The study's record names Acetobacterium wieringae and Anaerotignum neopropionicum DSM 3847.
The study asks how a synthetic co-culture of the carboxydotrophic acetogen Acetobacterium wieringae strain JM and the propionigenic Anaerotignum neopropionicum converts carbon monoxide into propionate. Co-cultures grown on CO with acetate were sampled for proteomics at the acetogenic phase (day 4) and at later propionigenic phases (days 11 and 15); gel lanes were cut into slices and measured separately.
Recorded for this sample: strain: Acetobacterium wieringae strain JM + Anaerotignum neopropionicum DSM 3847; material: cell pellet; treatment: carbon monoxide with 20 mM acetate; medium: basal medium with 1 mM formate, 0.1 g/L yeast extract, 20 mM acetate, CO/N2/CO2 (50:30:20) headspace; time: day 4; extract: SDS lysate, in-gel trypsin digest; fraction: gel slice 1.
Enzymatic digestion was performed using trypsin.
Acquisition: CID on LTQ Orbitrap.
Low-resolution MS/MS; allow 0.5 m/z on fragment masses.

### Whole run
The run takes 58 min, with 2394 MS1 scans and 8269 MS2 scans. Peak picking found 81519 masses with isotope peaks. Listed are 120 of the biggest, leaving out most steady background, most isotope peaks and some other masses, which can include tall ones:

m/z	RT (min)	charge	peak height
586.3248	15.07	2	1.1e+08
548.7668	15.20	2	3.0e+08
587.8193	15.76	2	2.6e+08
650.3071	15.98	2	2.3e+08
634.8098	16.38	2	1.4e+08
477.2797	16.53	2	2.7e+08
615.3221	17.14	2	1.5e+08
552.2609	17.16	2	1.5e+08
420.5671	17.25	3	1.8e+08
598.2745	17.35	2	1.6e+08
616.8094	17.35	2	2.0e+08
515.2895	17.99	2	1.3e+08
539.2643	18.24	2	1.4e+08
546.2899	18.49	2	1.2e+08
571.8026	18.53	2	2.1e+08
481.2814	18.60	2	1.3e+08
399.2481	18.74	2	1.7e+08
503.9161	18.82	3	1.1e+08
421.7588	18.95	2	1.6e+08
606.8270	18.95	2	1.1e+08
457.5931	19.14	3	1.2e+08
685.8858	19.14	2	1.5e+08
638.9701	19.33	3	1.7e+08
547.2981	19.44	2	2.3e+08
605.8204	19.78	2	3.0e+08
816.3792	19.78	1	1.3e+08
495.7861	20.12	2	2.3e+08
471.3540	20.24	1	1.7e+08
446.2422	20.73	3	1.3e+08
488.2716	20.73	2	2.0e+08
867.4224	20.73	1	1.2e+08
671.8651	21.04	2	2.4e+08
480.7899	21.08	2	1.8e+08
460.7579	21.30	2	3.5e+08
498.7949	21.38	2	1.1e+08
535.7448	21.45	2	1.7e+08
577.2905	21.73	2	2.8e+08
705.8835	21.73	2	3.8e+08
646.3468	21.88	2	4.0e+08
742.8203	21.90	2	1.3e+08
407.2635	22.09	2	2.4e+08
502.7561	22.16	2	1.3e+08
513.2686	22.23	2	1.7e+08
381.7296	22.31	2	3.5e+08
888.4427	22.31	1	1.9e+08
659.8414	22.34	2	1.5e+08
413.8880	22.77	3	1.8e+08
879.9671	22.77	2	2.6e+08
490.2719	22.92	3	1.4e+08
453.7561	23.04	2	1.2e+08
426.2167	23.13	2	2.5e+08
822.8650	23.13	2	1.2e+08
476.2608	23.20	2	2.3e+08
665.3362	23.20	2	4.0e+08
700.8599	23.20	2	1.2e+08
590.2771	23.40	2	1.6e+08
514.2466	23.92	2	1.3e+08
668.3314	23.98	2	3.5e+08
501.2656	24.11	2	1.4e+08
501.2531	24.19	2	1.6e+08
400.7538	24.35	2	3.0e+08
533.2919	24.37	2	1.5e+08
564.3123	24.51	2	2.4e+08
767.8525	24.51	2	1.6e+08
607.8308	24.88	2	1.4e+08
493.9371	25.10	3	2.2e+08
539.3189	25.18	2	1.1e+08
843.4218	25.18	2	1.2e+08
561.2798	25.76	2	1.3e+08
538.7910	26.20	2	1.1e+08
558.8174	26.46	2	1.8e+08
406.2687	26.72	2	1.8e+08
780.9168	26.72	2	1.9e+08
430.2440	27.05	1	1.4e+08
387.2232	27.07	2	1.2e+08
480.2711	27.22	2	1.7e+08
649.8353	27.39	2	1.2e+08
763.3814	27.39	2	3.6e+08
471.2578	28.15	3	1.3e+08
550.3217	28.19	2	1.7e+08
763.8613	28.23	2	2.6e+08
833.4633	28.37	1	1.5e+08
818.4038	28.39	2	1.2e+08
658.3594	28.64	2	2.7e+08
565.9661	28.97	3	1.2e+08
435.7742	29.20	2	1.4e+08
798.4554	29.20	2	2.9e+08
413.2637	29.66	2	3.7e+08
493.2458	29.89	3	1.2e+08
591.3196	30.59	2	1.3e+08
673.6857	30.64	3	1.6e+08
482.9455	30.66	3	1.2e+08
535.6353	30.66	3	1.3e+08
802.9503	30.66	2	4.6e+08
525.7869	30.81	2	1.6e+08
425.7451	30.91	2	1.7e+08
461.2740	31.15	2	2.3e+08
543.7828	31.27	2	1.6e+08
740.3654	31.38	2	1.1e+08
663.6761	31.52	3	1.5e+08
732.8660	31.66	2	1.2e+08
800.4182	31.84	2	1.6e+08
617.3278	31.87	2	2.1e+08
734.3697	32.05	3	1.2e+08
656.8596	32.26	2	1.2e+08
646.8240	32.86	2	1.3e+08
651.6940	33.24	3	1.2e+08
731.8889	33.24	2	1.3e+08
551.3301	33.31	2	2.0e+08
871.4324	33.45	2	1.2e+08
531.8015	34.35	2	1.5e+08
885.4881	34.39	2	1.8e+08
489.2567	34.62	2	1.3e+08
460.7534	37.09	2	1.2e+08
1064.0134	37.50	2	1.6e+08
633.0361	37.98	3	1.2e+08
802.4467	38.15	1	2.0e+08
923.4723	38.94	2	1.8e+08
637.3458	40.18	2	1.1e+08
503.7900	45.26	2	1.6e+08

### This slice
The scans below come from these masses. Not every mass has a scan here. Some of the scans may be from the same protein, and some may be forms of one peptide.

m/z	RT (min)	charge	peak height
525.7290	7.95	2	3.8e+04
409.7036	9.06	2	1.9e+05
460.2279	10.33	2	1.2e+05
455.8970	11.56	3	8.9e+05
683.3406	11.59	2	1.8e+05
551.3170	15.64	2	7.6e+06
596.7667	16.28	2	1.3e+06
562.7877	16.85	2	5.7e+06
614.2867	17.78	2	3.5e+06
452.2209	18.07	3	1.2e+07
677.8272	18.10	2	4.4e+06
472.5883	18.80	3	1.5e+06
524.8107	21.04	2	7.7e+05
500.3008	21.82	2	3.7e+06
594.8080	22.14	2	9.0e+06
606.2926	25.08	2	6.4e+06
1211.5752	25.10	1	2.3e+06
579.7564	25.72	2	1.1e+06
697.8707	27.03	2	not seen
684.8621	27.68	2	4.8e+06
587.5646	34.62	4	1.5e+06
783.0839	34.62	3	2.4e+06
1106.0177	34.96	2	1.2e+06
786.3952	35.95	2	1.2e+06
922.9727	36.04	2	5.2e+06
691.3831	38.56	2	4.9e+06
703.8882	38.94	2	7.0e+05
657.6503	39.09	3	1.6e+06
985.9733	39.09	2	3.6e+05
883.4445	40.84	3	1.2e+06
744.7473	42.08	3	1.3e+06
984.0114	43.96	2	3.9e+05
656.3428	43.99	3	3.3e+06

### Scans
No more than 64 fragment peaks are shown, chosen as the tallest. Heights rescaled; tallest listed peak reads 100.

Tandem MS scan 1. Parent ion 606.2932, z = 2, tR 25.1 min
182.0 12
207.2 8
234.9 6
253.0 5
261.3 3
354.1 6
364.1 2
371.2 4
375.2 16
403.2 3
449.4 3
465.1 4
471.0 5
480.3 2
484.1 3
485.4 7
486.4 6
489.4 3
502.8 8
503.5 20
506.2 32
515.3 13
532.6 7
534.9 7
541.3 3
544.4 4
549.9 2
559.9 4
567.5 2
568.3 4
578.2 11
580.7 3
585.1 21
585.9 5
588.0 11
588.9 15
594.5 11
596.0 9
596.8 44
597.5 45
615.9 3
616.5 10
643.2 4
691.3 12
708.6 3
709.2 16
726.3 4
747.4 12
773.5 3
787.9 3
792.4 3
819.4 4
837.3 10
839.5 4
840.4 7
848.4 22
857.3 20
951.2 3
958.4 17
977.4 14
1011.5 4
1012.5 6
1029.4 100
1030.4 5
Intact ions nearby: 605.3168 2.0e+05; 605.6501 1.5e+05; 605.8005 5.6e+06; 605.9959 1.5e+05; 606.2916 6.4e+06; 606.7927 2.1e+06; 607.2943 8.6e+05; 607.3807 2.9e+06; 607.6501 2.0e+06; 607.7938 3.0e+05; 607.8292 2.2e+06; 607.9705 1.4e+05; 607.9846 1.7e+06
Interpreted peaks: a2 207.2, b2 234.9, y2 261.3, b3 364.1, y3 375.2, b4 465.1, b5-H2O 578.2, b5 596.0, precursor-H2O^2 597.5, y5 616.5, b6-H2O 691.3, b6 709.2, y6 747.4, b7-H2O 819.4, b7 837.3, y7 848.4, y8 977.4
Proposed peptides:
  SFETMIQNNK: confident
From: HAMP domain-containing protein (FXB42_14295, A0A5D0WIP1)

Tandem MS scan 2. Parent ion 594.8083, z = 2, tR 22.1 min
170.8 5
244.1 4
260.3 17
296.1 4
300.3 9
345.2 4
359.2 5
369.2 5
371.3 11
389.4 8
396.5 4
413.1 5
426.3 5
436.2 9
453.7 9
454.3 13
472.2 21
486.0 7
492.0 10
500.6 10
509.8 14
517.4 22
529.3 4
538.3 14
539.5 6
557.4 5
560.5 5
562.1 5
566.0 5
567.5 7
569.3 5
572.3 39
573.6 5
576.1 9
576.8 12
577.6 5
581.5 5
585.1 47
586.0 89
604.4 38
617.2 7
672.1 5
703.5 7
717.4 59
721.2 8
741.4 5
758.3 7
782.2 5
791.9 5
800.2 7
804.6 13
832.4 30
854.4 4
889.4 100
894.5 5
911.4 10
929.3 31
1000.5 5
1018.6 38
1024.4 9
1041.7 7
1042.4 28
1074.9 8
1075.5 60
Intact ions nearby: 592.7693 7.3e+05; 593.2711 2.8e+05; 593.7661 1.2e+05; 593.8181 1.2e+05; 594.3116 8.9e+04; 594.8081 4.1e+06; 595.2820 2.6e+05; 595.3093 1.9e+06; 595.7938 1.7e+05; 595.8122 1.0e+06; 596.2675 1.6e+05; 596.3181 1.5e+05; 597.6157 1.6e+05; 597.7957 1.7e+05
Interpreted peaks: y2 260.3, b3 300.3, y6^2 359.2, y3-H2O 371.3, y8-H2O^2 436.2, b5-H2O 454.3, b5 472.2, y9^2 509.8, y4 517.4, y10^2 538.3, precursor-H2O^2 586.0, y5 604.4, y6 717.4, b8-H2O 782.2, b8 800.2, y7 832.4, y8 889.4, b9-H2O 911.4, b9 929.3, y9-H2O 1000.5, y9 1018.6, b10-H2O 1024.4, b10 1042.4, y10 1075.5
Proposed peptides:
  IGEGDLSQEIK: confident
From: HAMP domain-containing protein (FXB42_14295, A0A5D0WIP1)

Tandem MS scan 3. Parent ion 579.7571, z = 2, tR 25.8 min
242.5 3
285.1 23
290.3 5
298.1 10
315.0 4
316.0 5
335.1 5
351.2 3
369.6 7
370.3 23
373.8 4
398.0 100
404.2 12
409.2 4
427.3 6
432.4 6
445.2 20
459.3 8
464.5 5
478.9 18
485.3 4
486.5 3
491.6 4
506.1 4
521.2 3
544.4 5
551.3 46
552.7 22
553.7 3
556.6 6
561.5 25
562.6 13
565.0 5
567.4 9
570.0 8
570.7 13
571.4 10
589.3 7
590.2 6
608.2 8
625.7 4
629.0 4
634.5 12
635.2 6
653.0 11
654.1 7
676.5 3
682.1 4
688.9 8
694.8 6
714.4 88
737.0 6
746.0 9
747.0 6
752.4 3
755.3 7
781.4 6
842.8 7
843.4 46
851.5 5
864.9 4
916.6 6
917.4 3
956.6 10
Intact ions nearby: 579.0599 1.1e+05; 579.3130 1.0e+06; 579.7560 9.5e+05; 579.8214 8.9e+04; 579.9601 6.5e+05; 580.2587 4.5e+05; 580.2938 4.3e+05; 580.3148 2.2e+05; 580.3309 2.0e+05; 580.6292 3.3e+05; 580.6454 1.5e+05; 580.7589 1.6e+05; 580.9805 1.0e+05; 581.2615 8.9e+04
Interpreted peaks: y2 290.3, b3-H2O 298.1, y3 404.2, b4 445.2, y7^2 478.9, y4 551.3, precursor-H2O^2 570.7, b5 608.2, y5 714.4, b6 755.3, y6 843.4, y7 956.6
Proposed peptides:
  DSLEYFNDR: confident
From: Uncharacterized protein (LNN31_01495, A0ABY6HHU4)

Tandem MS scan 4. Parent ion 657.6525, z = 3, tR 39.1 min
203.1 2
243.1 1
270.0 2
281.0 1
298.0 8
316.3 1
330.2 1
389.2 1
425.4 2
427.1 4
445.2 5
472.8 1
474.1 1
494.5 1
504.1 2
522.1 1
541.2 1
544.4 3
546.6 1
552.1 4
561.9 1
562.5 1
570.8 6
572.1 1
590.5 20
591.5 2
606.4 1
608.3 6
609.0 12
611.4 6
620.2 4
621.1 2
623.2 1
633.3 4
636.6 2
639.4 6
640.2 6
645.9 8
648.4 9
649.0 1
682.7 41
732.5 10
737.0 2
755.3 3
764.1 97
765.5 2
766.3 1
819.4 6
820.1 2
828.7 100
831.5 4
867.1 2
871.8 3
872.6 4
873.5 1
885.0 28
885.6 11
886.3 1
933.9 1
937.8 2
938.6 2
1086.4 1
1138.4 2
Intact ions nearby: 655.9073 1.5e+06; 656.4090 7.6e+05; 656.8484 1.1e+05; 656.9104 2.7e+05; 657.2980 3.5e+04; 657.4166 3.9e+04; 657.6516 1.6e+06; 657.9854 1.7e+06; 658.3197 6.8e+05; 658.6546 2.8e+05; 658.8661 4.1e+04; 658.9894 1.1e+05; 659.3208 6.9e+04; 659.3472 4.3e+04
Compared with scan 3, the neutral mass is about 812.44 Da heavier. Recurring here: scan 3's b4, b5 and b6. Shifted by that mass, divided by the ion's charge: scan 3's y7^2 to 885.0 (y14^2 here).
Interpreted peaks: b4 445.2, y9^2 552.1, b9^2 570.8, y14^3 590.5, b5 608.3, y10^2 609.0, b10-H2O^2 611.4, b10^2 620.2, y5 633.3, y11^2 682.7, y6 732.5, b6 755.3, y12^2 764.1, y13-H2O^2 819.4, y13^2 828.7, y7 831.5, y14^2 885.0
Proposed peptides:
  DSLEYFNDRVVEDLEK: confident
From: Uncharacterized protein (LNN31_01495, A0ABY6HHU4)

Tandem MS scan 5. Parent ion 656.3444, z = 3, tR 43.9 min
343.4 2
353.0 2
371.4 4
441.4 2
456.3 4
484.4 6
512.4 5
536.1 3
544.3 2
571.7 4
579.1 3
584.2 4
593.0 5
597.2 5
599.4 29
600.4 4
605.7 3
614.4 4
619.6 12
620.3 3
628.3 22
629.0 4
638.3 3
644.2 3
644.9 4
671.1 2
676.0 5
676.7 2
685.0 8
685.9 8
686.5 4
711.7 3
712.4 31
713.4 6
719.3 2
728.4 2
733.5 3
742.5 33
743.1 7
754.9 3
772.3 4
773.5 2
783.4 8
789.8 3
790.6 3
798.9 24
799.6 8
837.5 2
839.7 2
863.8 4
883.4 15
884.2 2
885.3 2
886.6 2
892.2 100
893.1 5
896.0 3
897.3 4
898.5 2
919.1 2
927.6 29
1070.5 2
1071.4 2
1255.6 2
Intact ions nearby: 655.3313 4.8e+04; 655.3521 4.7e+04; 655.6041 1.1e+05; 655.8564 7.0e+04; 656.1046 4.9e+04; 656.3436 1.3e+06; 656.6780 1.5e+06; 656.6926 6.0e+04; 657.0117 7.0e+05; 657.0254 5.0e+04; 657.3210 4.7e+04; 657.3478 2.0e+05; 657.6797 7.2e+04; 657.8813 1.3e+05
Interpreted peaks: y3 441.4, b5 484.4, y4 512.4, b6 597.2, y5 599.4, y5+i 600.4, y11^2 or b12^2 628.3, b13^2 685.0, y6 or b7 712.4, b14^2 728.4, y13^2 742.5, y7 783.4, y14^2 798.9, b16^2 837.5, y16-NH3^2 or y16-H2O^2 883.4, y16^2 892.2, y8 897.3, y17^2 927.6, b10 1070.5
Proposed peptides:
  IAGEILDKDDNALSAFFK: confident
From: Uncharacterized protein (LNN31_01495, A0ABY6HHU4)

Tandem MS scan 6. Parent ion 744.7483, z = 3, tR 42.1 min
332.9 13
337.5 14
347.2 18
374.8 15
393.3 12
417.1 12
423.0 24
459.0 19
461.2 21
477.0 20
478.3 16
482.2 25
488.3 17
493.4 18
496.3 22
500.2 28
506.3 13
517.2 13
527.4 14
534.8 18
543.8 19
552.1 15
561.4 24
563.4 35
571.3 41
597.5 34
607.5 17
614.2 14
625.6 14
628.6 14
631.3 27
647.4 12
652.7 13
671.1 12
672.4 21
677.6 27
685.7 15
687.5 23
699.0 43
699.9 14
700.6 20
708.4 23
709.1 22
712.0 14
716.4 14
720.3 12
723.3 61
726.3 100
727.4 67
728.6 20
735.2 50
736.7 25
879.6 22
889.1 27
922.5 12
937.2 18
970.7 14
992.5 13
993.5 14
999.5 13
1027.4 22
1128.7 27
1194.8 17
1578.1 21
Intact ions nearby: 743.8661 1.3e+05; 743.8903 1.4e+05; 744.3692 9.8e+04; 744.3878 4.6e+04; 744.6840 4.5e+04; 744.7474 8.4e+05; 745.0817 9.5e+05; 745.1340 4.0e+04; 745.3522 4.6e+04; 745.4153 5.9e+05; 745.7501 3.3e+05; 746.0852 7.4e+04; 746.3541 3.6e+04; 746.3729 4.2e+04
Interpreted peaks: none made
Proposed peptides: none found

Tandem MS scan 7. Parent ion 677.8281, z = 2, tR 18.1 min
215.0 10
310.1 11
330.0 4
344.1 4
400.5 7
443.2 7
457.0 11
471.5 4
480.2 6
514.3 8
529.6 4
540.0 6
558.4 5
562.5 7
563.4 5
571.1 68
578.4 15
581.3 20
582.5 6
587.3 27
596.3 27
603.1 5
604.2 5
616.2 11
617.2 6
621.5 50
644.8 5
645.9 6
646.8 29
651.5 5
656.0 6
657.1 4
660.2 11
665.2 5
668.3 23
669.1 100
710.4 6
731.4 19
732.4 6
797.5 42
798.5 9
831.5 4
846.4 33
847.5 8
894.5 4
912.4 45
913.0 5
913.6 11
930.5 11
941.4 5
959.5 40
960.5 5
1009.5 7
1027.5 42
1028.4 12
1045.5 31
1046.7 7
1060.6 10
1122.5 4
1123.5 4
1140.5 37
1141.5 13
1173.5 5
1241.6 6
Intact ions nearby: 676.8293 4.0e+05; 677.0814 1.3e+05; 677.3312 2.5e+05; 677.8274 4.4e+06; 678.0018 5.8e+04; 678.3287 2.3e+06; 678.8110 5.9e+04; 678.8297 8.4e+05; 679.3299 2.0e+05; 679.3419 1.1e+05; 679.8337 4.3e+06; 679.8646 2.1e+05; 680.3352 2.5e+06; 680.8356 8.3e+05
Interpreted peaks: b2 215.0, y2 310.1, b4 443.2, y7^2 or b8-H2O^2 457.0, b5 558.4, y9^2 571.1, y4 581.3, b10^2 587.3, y10^2 621.5, precursor-H2O^2 669.1, y5 710.4, y6 797.5, y6+i 798.5, y7-H2O 894.5, y7 912.4, b8 930.5, y8-H2O 1009.5, y8 1027.5, b9 1045.5, b9+i 1046.7, y9-H2O 1122.5, y9 1140.5, y9+i 1141.5, b10 1173.5, y10 1241.6
Proposed peptides:
  ITLDDSERDKY: confident
From: HAMP domain-containing protein (FXB42_14295, A0A5D0WIP1)

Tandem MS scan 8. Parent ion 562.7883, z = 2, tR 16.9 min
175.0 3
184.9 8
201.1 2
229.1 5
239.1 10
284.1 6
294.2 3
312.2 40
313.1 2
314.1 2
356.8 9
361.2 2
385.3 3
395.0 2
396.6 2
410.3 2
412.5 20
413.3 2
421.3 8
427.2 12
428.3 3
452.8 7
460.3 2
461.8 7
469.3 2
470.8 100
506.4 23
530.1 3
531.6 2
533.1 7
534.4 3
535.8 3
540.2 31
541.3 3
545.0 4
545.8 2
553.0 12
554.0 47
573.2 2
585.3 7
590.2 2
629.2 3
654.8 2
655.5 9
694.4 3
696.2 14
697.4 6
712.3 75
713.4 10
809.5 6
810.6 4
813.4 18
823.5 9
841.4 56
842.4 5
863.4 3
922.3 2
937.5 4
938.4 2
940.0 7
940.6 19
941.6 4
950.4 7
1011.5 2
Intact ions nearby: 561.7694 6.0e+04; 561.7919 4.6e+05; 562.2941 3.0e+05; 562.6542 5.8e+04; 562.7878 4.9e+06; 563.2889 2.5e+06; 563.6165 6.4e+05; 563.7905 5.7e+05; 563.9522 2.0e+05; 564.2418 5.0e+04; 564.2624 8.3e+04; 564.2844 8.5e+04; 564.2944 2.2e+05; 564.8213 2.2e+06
Interpreted peaks: y1 175.0, b2 184.9, b3 284.1, y2-H2O 294.2, y2 312.2, y6^2 356.8, a4 385.3, y3-NH3 410.3, y7-H2O^2 412.5, y3 427.2, y3+i 428.3, y8^2 470.8, y9^2 506.4, y4 540.2, y4+i 541.3, precursor-H2O^2 554.0, b6 585.3, y5 655.5, y6-H2O 694.4, y6 712.3, y6+i 713.4, b8 813.4, y7-H2O 823.5, y7 841.4, y7+i 842.4, y8 940.6, y8+i 941.6, b9 950.4, y9 1011.5
Proposed peptides:
  LAVEGDLDHR: leaning
  IAVEGDLDHR: doubtful
The sequence fits with Ile and with Leu.
From: HAMP domain-containing protein (FXB42_14295, A0A5D0WIP1)

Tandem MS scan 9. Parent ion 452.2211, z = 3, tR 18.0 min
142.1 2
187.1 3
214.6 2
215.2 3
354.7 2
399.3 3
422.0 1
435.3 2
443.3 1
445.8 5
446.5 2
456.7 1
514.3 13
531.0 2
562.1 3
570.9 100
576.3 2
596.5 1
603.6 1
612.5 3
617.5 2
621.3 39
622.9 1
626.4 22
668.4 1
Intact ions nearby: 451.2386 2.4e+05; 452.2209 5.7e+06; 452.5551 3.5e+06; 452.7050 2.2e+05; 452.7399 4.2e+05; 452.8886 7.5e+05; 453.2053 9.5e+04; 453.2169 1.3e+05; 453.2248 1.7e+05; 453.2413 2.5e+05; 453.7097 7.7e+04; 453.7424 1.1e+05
The same neutral mass as scan 7, at another charge and at about the same time. Shared peaks include that scan's b2, y9^2 and y10^2.
Interpreted peaks: a2 187.1, b2 215.2, y6^2 399.3, y8^2 or b9-H2O^2 514.3, y9^2 570.9, y10-H2O^2 612.5, y10^2 621.3
Proposed peptides:
  ITLDDSERDKY: confident
From: HAMP domain-containing protein (FXB42_14295, A0A5D0WIP1)

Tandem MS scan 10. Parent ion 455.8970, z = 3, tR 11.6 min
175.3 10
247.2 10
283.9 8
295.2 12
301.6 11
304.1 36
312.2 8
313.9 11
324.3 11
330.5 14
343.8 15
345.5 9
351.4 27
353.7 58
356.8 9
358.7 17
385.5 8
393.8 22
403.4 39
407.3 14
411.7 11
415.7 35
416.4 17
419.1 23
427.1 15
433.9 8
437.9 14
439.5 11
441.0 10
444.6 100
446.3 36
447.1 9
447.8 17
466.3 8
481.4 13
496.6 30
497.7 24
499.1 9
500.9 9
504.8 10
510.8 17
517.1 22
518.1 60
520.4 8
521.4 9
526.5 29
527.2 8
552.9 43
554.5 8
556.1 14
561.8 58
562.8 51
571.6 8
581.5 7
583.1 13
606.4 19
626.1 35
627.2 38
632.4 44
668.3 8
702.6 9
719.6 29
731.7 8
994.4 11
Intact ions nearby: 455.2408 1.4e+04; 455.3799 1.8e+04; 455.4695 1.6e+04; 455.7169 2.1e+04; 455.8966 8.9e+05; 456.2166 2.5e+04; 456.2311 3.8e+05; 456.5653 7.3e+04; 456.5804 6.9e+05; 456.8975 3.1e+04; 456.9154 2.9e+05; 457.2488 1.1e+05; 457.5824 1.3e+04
Interpreted peaks: y1 175.3, y2 304.1, b5^2 324.3, y3 403.4, b4-H2O 466.3, y4 518.1, y10^2 627.2, y5 632.4
Proposed peptides:
  LKNQYSNDVER: confident
From: HAMP domain-containing protein (FXB42_14295, A0A5D0WIP1)

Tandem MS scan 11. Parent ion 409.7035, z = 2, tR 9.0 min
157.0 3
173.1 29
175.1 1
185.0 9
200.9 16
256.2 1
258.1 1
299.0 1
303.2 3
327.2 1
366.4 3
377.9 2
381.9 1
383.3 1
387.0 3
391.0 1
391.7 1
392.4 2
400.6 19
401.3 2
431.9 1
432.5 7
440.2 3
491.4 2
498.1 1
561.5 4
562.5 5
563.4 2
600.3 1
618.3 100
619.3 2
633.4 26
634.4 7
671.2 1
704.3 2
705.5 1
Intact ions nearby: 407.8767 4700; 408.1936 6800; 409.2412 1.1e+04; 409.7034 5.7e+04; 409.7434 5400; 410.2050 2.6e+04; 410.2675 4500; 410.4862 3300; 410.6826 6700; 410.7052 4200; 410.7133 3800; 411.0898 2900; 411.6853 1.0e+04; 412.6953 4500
Interpreted peaks: y1-H2O 157.0, a2 173.1, b2 200.9, y2 303.2, y6^2 366.4, b4 387.0, precursor-H2O^2 400.6, y5 618.3, y5+i 619.3
Proposed peptides:
  SLGEEQR: confident
From: Uncharacterized protein (LNN31_01495, A0ABY6HHU4)

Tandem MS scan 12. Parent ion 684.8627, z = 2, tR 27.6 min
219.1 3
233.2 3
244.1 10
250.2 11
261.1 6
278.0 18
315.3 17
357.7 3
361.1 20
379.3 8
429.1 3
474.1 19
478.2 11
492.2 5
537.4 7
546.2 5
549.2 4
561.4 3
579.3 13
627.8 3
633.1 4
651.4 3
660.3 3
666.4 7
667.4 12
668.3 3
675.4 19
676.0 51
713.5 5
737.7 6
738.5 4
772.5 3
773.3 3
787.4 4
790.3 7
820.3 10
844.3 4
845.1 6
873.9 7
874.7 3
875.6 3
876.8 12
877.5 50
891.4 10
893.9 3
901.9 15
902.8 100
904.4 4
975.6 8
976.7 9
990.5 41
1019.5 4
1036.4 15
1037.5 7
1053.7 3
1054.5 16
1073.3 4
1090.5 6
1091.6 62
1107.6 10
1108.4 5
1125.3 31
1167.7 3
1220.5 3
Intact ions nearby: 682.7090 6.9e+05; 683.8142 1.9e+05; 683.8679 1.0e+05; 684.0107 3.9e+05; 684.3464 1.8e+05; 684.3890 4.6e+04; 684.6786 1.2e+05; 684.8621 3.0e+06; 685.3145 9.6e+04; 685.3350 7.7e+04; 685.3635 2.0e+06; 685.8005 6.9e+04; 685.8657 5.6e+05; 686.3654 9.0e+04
Interpreted peaks: y2 244.1, a2 250.2, b2-NH3 261.1, b2 278.0, y3 315.3, b3-H2O 361.1, b4-H2O 474.1, y4 478.2, b4 492.2, b5 549.2, y5 579.3, y11^2 627.8, b6-NH3 660.3, precursor-H2O^2 676.0, b7-H2O 772.5, b7-NH3 773.3, b7 790.3, y7 820.3, y8 877.5, b8 891.4, y9 990.5, b9-H2O 1036.4, b9 1054.5, y10 1091.6, b10-H2O 1107.6
Proposed peptides:
  NYTLGQITYAPK: confident
From: Uncharacterized protein (LNN31_01495, A0ABY6HHU4)

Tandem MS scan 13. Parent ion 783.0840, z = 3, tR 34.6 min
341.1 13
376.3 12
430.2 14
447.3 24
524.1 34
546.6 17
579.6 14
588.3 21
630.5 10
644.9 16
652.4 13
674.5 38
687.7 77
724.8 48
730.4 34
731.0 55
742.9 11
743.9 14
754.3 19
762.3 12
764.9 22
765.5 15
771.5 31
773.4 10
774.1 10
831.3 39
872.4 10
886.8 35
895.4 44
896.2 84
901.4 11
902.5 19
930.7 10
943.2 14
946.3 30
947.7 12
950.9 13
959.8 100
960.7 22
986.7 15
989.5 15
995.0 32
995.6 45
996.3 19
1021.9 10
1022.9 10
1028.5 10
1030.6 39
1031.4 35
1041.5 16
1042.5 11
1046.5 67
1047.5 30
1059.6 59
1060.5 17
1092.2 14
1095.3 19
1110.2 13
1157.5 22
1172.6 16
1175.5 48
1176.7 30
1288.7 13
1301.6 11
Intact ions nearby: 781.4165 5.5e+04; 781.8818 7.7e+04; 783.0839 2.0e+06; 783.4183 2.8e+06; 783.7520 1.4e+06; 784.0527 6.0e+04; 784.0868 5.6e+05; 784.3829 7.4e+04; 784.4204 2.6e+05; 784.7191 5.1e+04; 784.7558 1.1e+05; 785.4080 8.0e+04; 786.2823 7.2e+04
Interpreted peaks: b4-H2O 341.1, y4 376.3, b5 430.2, y5 447.3, y11^2 524.1, y12^2 588.3, y13^2 644.9, y7 674.5, y21^3 687.7, y15^2 or y22^3 730.4, y23^3 754.3, y17^2 831.3, b9-NH3 872.4, y18^2 895.4, b18^2 901.4, y9 902.5, b10 946.3, y19^2 959.8, y10 989.5, y20^2 995.0, y11-H2O 1028.5, y21^2 1030.6, b11-H2O or b22-H2O^2 1041.5, y11 1046.5, y11+i 1047.5, b11 1059.6, b11+i 1060.5, b23-H2O^2 1092.2, y22^2 1095.3, b12 1172.6, y12 1175.5, y12+i 1176.7, y13 1288.7, b13 1301.6
Proposed peptides:
  SAEAAKETTGLIEGSIDKVAAGTK: confident
From: HAMP domain-containing protein (FXB42_14295, A0A5D0WIP1)

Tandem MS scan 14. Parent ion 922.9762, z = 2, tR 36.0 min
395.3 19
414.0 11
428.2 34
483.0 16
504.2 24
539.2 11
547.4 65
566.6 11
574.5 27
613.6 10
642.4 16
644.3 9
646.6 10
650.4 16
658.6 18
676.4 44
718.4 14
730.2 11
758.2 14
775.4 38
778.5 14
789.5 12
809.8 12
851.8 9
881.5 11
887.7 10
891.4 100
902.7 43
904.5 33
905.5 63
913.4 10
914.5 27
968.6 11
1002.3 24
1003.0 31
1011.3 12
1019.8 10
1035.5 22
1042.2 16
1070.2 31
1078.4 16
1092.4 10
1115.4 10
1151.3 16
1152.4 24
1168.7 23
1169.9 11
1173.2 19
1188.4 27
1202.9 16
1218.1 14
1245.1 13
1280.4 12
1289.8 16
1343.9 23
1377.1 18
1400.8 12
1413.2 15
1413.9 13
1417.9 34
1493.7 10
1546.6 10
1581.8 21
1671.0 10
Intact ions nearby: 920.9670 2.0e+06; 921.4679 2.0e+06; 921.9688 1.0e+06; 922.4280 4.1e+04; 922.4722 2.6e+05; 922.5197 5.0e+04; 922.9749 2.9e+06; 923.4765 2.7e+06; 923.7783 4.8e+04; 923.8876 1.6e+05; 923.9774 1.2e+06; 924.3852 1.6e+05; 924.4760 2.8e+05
Interpreted peaks: b5 428.2, b6-NH3 539.2, y5 547.4, y6 676.4, b8 730.2, y7 775.4, y9 1003.0, y12 1289.8, y13-NH3 1400.8, b14 1413.9, y13 1417.9, b16-H2O 1581.8, b17 1671.0
Proposed peptides:
  GAEAVQSSLNIVEDSVAR: confident
From: Uncharacterized protein (LNN31_01495, A0ABY6HHU4)

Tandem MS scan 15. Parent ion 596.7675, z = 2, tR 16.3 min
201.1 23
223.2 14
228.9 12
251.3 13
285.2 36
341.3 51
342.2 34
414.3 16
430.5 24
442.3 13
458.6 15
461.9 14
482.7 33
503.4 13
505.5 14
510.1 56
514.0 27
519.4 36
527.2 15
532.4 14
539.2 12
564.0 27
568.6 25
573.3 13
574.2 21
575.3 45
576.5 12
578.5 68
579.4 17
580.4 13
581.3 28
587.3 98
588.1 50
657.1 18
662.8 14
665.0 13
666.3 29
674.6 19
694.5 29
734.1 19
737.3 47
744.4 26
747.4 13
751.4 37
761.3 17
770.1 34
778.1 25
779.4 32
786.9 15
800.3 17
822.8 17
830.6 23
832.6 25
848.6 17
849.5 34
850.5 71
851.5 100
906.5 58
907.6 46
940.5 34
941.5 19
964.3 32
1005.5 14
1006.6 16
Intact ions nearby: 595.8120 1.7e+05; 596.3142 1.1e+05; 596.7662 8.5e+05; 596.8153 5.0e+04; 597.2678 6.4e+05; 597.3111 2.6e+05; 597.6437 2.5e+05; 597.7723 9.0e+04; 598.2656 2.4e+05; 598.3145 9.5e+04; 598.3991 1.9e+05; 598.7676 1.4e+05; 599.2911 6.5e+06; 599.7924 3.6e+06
Interpreted peaks: a2 201.1, y9^2 482.7, y5 519.4, b5 527.2, precursor-H2O^2 588.1, y6 666.3, y7 737.3, y8 851.5, y9 964.3
Proposed peptides:
  DIINAM[Oxidation]GDGDR: confident
From: HAMP domain-containing protein (FXB42_14295, A0A5D0WIP1)

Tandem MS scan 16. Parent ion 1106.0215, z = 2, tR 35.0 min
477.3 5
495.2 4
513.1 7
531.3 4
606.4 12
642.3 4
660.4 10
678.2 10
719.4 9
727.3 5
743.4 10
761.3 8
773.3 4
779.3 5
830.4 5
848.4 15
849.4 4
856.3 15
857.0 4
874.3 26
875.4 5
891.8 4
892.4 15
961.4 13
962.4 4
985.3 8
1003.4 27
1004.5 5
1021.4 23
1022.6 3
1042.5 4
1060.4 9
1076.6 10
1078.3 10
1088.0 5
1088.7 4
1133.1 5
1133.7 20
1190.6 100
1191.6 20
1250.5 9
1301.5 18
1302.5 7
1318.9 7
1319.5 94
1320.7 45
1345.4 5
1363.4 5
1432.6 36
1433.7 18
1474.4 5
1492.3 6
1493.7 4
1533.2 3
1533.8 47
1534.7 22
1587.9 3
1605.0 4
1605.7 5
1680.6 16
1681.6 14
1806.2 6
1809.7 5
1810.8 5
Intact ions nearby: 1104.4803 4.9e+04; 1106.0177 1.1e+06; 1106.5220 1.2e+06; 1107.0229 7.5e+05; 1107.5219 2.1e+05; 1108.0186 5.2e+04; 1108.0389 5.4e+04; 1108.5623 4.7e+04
Interpreted peaks: none made
Proposed peptides: no reliable match

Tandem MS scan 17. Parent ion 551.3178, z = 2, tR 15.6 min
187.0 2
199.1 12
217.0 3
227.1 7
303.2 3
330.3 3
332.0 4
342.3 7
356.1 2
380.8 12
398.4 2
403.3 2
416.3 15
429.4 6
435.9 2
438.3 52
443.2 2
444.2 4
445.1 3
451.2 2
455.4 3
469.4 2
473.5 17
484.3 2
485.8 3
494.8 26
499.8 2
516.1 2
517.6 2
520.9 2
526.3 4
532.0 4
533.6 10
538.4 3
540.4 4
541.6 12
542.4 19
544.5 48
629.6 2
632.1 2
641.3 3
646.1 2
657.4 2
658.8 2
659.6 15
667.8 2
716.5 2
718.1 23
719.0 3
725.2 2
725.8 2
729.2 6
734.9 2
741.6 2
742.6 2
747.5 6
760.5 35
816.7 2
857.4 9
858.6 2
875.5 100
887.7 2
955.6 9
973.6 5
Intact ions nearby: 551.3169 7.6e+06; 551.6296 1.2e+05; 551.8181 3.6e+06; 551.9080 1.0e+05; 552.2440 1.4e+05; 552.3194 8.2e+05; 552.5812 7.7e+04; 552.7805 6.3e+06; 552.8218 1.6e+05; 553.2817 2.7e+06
Interpreted peaks: a2 199.1, b2 227.1, y2 303.2, y6^2 330.3, b3 342.3, y7^2 380.8, y3-H2O 398.4, y3 416.3, y8^2 438.3, b4 443.2, y4-H2O 455.4, y4 473.5, y9^2 494.8, b5-H2O 540.4, precursor-H2O^2 542.4, y5 544.5, y6 659.6, y7-H2O 742.6, y7 760.5, y8-H2O 857.4, y8 875.5, b9 955.6
Proposed peptides:
  LIDTDAGLRK: confident
From: Uncharacterized protein (LNN31_01495, A0ABY6HHU4)

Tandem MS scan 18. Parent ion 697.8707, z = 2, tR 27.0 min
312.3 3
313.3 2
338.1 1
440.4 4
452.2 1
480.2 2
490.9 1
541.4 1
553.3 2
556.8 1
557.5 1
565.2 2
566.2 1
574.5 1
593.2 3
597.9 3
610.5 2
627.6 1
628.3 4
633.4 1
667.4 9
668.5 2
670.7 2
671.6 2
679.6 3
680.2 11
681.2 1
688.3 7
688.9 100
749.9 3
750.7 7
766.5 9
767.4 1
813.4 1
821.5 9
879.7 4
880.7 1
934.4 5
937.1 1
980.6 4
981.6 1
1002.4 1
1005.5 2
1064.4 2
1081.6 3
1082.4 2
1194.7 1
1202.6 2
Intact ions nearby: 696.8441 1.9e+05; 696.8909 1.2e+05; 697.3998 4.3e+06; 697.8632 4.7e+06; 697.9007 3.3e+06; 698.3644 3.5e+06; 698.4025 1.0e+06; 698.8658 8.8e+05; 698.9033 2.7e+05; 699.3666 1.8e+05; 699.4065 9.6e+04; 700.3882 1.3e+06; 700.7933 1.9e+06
Interpreted peaks: b7-NH3 628.3, precursor-H2O^2 688.9, y7 821.5, y8 934.4, y9 1005.5
Proposed peptides:
  FGNAALAGQLNYR: fairly confident
From: HAMP domain-containing protein (FXB42_14295, A0A5D0WIP1)

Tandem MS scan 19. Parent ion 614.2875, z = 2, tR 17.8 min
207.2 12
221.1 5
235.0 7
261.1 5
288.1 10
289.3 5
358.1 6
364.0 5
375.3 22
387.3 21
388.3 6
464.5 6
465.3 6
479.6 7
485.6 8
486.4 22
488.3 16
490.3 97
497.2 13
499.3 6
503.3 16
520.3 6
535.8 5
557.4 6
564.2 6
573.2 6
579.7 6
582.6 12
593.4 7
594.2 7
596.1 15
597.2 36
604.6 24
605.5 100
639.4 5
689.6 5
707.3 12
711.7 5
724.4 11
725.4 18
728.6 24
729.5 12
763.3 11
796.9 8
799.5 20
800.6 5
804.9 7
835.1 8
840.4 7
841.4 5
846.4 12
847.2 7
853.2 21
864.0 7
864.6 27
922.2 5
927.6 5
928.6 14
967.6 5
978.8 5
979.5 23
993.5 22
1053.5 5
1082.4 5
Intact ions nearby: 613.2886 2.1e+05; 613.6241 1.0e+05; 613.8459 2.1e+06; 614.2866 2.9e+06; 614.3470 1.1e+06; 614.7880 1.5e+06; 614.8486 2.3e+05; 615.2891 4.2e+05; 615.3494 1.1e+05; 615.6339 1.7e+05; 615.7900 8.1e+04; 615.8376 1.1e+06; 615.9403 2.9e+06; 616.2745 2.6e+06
Against scan 1, this peptide measures about 15.99 Da heavier. Recurring here: scan 1's b2, b4, y2 and y3. Moved by the same mass: scan 1's b6 to 725.4, y6 to 763.3, y7 to 864.6, y8 to 993.5.
Interpreted peaks: a2 207.2, b2 235.0, y2 261.1, y3-NH3 358.1, y3 375.3, b4 465.3, y4-NH3 486.4, y8-H2O^2 488.3, y8^2 497.2, y4 503.3, b5-H2O 594.2, precursor-H2O^2 605.5, b6-H2O 707.3, b6 725.4, y6 763.3, y7-H2O 846.4, y7 864.6, b8 967.6, y8 993.5
Proposed peptides:
  SFETM[Oxidation]IQNNK: confident
From: HAMP domain-containing protein (FXB42_14295, A0A5D0WIP1)

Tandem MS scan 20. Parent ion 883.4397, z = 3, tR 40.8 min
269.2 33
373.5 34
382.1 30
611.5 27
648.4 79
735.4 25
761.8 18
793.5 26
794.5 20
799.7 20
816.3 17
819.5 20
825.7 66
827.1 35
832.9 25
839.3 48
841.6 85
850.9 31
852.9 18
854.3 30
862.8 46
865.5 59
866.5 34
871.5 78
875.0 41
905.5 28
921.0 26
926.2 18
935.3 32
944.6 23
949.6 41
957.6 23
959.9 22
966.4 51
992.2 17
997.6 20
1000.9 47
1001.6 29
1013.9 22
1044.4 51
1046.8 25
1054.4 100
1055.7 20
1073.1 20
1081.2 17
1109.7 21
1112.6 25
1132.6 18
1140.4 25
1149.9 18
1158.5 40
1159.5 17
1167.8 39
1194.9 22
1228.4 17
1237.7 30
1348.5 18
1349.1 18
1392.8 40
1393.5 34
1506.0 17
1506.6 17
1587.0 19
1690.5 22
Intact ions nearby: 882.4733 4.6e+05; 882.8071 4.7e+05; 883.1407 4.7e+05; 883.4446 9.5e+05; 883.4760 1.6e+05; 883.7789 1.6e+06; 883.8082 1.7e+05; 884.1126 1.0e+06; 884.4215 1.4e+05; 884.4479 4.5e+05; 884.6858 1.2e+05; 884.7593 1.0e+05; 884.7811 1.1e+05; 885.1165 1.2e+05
Interpreted peaks: y6 648.4, a8 819.5, b17-H2O^2 841.6, b17^2 850.9, y8 862.8, b19^2 944.6, y9 949.6, b20-H2O^2 992.2, b20^2 1000.9, y20^2 1013.9, b21^2 1044.4, b23-H2O^2 1149.9, b23^2 1158.5, b25^2 1237.7, b16 1587.0
Proposed peptides:
  YTTEGASHVGAIIDGNLSTLSEVASR: fairly confident
From: HAMP domain-containing protein (FXB42_14295, A0A5D0WIP1)

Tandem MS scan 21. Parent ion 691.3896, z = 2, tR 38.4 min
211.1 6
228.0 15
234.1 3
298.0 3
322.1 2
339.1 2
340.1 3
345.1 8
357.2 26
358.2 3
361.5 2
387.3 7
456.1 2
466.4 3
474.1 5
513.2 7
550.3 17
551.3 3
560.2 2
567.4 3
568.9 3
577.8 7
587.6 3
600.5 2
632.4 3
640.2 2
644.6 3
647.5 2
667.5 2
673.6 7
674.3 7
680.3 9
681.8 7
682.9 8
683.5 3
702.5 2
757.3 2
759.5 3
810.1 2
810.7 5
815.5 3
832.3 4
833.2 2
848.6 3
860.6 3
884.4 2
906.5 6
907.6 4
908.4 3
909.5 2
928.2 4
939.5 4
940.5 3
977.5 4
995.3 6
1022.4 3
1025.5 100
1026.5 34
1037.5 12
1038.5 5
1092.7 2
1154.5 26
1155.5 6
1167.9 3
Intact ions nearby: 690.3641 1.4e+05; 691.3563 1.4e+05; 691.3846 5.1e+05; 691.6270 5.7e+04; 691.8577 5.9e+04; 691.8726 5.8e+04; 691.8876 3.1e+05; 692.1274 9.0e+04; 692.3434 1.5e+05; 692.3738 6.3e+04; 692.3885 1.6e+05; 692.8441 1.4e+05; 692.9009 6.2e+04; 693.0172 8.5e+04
Interpreted peaks: b2-NH3 211.1, b2 228.0, b3-H2O 339.1, b3-NH3 340.1, y3 345.1, b3 357.2, b3+i 358.2, y4-H2O 456.1, y4 474.1, y9^2 513.2, b5-NH3 550.3, b5-NH3+i 551.3, y10^2 577.8, b6 680.3, y7 815.5, b8 908.4, b8+i 909.5, y9 1025.5, y9+i 1026.5, b9 1037.5, b9+i 1038.5, y10 1154.5, y10+i 1155.5
Proposed peptides:
  NLEPLLDLEPTK: fairly confident
From: HAMP domain-containing protein (FXB42_14295, A0A5D0WIP1)

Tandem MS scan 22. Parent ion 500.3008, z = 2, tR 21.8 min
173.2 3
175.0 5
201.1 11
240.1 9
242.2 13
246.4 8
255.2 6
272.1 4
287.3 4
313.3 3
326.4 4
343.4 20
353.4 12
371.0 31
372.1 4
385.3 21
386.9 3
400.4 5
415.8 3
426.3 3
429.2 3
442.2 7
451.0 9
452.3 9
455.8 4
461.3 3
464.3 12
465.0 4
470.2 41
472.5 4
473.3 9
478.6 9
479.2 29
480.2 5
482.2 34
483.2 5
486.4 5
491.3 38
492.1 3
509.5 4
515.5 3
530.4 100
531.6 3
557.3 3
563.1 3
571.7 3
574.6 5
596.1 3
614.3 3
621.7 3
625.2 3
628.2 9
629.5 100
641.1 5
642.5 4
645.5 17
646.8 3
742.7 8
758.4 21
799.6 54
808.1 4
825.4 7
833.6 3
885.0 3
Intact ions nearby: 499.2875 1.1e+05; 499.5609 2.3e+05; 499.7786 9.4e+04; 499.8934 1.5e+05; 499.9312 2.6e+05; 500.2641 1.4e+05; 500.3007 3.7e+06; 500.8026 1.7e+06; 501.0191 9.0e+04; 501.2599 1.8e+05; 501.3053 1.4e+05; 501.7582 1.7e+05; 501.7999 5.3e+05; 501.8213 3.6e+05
Interpreted peaks: a2 173.2, b2 201.1, b3-H2O 240.1, y2 246.4, a4 343.4, b4-H2O 353.4, b4 371.0, b4+i 372.1, y9^2 451.0, b5-H2O 452.3, b5 470.2, y4 473.3, precursor-H2O^2 491.3, b6-H2O 509.5, y5 530.4, y5+i 531.6, y6 629.5, y7 742.7, y8 799.6
Proposed peptides:
  VTGLVGNIAR: confident
From: HAMP domain-containing protein (FXB42_14295, A0A5D0WIP1)

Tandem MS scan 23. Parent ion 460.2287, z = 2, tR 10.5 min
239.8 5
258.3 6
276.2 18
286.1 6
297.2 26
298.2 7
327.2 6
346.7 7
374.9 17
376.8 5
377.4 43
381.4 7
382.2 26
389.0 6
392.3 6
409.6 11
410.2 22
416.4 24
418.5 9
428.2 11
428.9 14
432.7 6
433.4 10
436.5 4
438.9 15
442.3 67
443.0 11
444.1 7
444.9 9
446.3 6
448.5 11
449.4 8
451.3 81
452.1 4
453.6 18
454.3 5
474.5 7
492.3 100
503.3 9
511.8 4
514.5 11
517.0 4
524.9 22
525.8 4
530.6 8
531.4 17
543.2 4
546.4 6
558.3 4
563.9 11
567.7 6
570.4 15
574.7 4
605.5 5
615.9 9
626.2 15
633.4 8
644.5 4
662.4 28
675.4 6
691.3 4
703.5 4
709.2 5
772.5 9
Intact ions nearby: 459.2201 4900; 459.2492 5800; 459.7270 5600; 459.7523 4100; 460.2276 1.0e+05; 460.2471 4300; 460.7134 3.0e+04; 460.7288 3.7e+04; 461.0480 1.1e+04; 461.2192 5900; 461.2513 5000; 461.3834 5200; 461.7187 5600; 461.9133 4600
Interpreted peaks: y2 276.2, b3-H2O 297.2, y3 377.4, b4-H2O 410.2, b4 428.2, precursor-H2O^2 451.3, y4 492.3, b5 543.2, b6-H2O 626.2, y6 662.4
Proposed peptides:
  EQGLDTTR: confident
From: Uncharacterized protein (LNN31_01495, A0ABY6HHU4)

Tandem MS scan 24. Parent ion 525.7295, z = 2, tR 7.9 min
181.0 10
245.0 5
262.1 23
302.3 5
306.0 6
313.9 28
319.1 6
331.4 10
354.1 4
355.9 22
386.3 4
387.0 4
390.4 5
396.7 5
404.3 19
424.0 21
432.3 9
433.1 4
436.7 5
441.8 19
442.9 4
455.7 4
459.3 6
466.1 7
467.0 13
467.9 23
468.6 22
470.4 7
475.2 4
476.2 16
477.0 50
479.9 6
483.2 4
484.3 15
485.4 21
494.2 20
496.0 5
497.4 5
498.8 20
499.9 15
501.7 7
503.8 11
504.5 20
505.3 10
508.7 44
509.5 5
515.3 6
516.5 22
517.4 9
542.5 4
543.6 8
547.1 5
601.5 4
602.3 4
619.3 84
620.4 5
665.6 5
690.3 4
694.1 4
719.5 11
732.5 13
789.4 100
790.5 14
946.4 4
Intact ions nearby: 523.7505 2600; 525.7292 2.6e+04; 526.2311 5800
Interpreted peaks: b2-NH3 245.0, b2 262.1, b3 319.1, y3 390.4, a4 404.3, b4 432.3, y4 504.5, b5 547.1, y5-NH3 602.3, y5 619.3, y5+i 620.4, y6 732.5, y7 789.4, y7+i 790.5
Proposed peptides:
  NM[Oxidation]GIDNNEK: confident
From: Uncharacterized protein (LNN31_01495, A0ABY6HHU4)

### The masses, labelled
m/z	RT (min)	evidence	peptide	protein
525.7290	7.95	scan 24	NM[Oxidation]GIDNNEK	Uncharacterized protein (A0ABY6HHU4)
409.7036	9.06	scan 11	SLGEEQR	Uncharacterized protein (A0ABY6HHU4)
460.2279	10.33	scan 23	EQGLDTTR	Uncharacterized protein (A0ABY6HHU4)
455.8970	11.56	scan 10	LKNQYSNDVER	HAMP domain-containing protein (A0A5D0WIP1)
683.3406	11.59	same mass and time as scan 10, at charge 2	LKNQYSNDVER	HAMP domain-containing protein (A0A5D0WIP1)
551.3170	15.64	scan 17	LIDTDAGLRK	Uncharacterized protein (A0ABY6HHU4)
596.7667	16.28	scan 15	DIINAM[Oxidation]GDGDR	HAMP domain-containing protein (A0A5D0WIP1)
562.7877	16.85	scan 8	LAVEGDLDHR (I or L uncertain)	HAMP domain-containing protein (A0A5D0WIP1)
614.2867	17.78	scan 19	SFETM[Oxidation]IQNNK	HAMP domain-containing protein (A0A5D0WIP1)
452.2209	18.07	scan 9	ITLDDSERDKY	HAMP domain-containing protein (A0A5D0WIP1)
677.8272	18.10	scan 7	ITLDDSERDKY	HAMP domain-containing protein (A0A5D0WIP1)
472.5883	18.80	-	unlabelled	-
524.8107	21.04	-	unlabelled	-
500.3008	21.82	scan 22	VTGLVGNIAR	HAMP domain-containing protein (A0A5D0WIP1)
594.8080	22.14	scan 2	IGEGDLSQEIK	HAMP domain-containing protein (A0A5D0WIP1)
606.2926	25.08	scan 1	SFETMIQNNK	HAMP domain-containing protein (A0A5D0WIP1)
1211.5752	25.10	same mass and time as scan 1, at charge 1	SFETMIQNNK	HAMP domain-containing protein (A0A5D0WIP1)
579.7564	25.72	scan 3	DSLEYFNDR	Uncharacterized protein (A0ABY6HHU4)
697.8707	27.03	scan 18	FGNAALAGQLNYR	HAMP domain-containing protein (A0A5D0WIP1)
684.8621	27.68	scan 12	NYTLGQITYAPK	Uncharacterized protein (A0ABY6HHU4)
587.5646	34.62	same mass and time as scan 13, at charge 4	SAEAAKETTGLIEGSIDKVAAGTK	HAMP domain-containing protein (A0A5D0WIP1)
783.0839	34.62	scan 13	SAEAAKETTGLIEGSIDKVAAGTK	HAMP domain-containing protein (A0A5D0WIP1)
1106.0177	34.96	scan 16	unlabelled	-
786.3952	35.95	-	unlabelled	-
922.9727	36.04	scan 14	GAEAVQSSLNIVEDSVAR	Uncharacterized protein (A0ABY6HHU4)
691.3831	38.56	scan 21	NLEPLLDLEPTK	HAMP domain-containing protein (A0A5D0WIP1)
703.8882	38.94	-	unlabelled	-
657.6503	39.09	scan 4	DSLEYFNDRVVEDLEK	Uncharacterized protein (A0ABY6HHU4)
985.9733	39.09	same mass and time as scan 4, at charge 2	DSLEYFNDRVVEDLEK	Uncharacterized protein (A0ABY6HHU4)
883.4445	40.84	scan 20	YTTEGASHVGAIIDGNLSTLSEVASR	HAMP domain-containing protein (A0A5D0WIP1)
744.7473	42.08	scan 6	unlabelled	-
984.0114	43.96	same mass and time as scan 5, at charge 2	IAGEILDKDDNALSAFFK	Uncharacterized protein (A0ABY6HHU4)
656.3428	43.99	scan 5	IAGEILDKDDNALSAFFK	Uncharacterized protein (A0ABY6HHU4)

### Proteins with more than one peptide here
- Scans 1, 2, 7, 8, 9, 10, 13, 15, 18, 19, 20, 21 and 22: 11 peptides of HAMP domain-containing protein (FXB42_14295, A0A5D0WIP1). These scans cover residues 4-15, 83-108, 212-222, 379-388, 436-448, 618-627, 710-720, 888-911, 930-939, 995-1005 and 1028-1038 of its 1038 residues.
- Scans 3, 4, 5, 11, 12, 14, 17, 23 and 24: 9 peptides of Uncharacterized protein (LNN31_01495, A0ABY6HHU4). These scans cover residues 137-144, 265-280, 335-343, 425-431, 521-542, 550-567 and 589-606 of its 686 residues.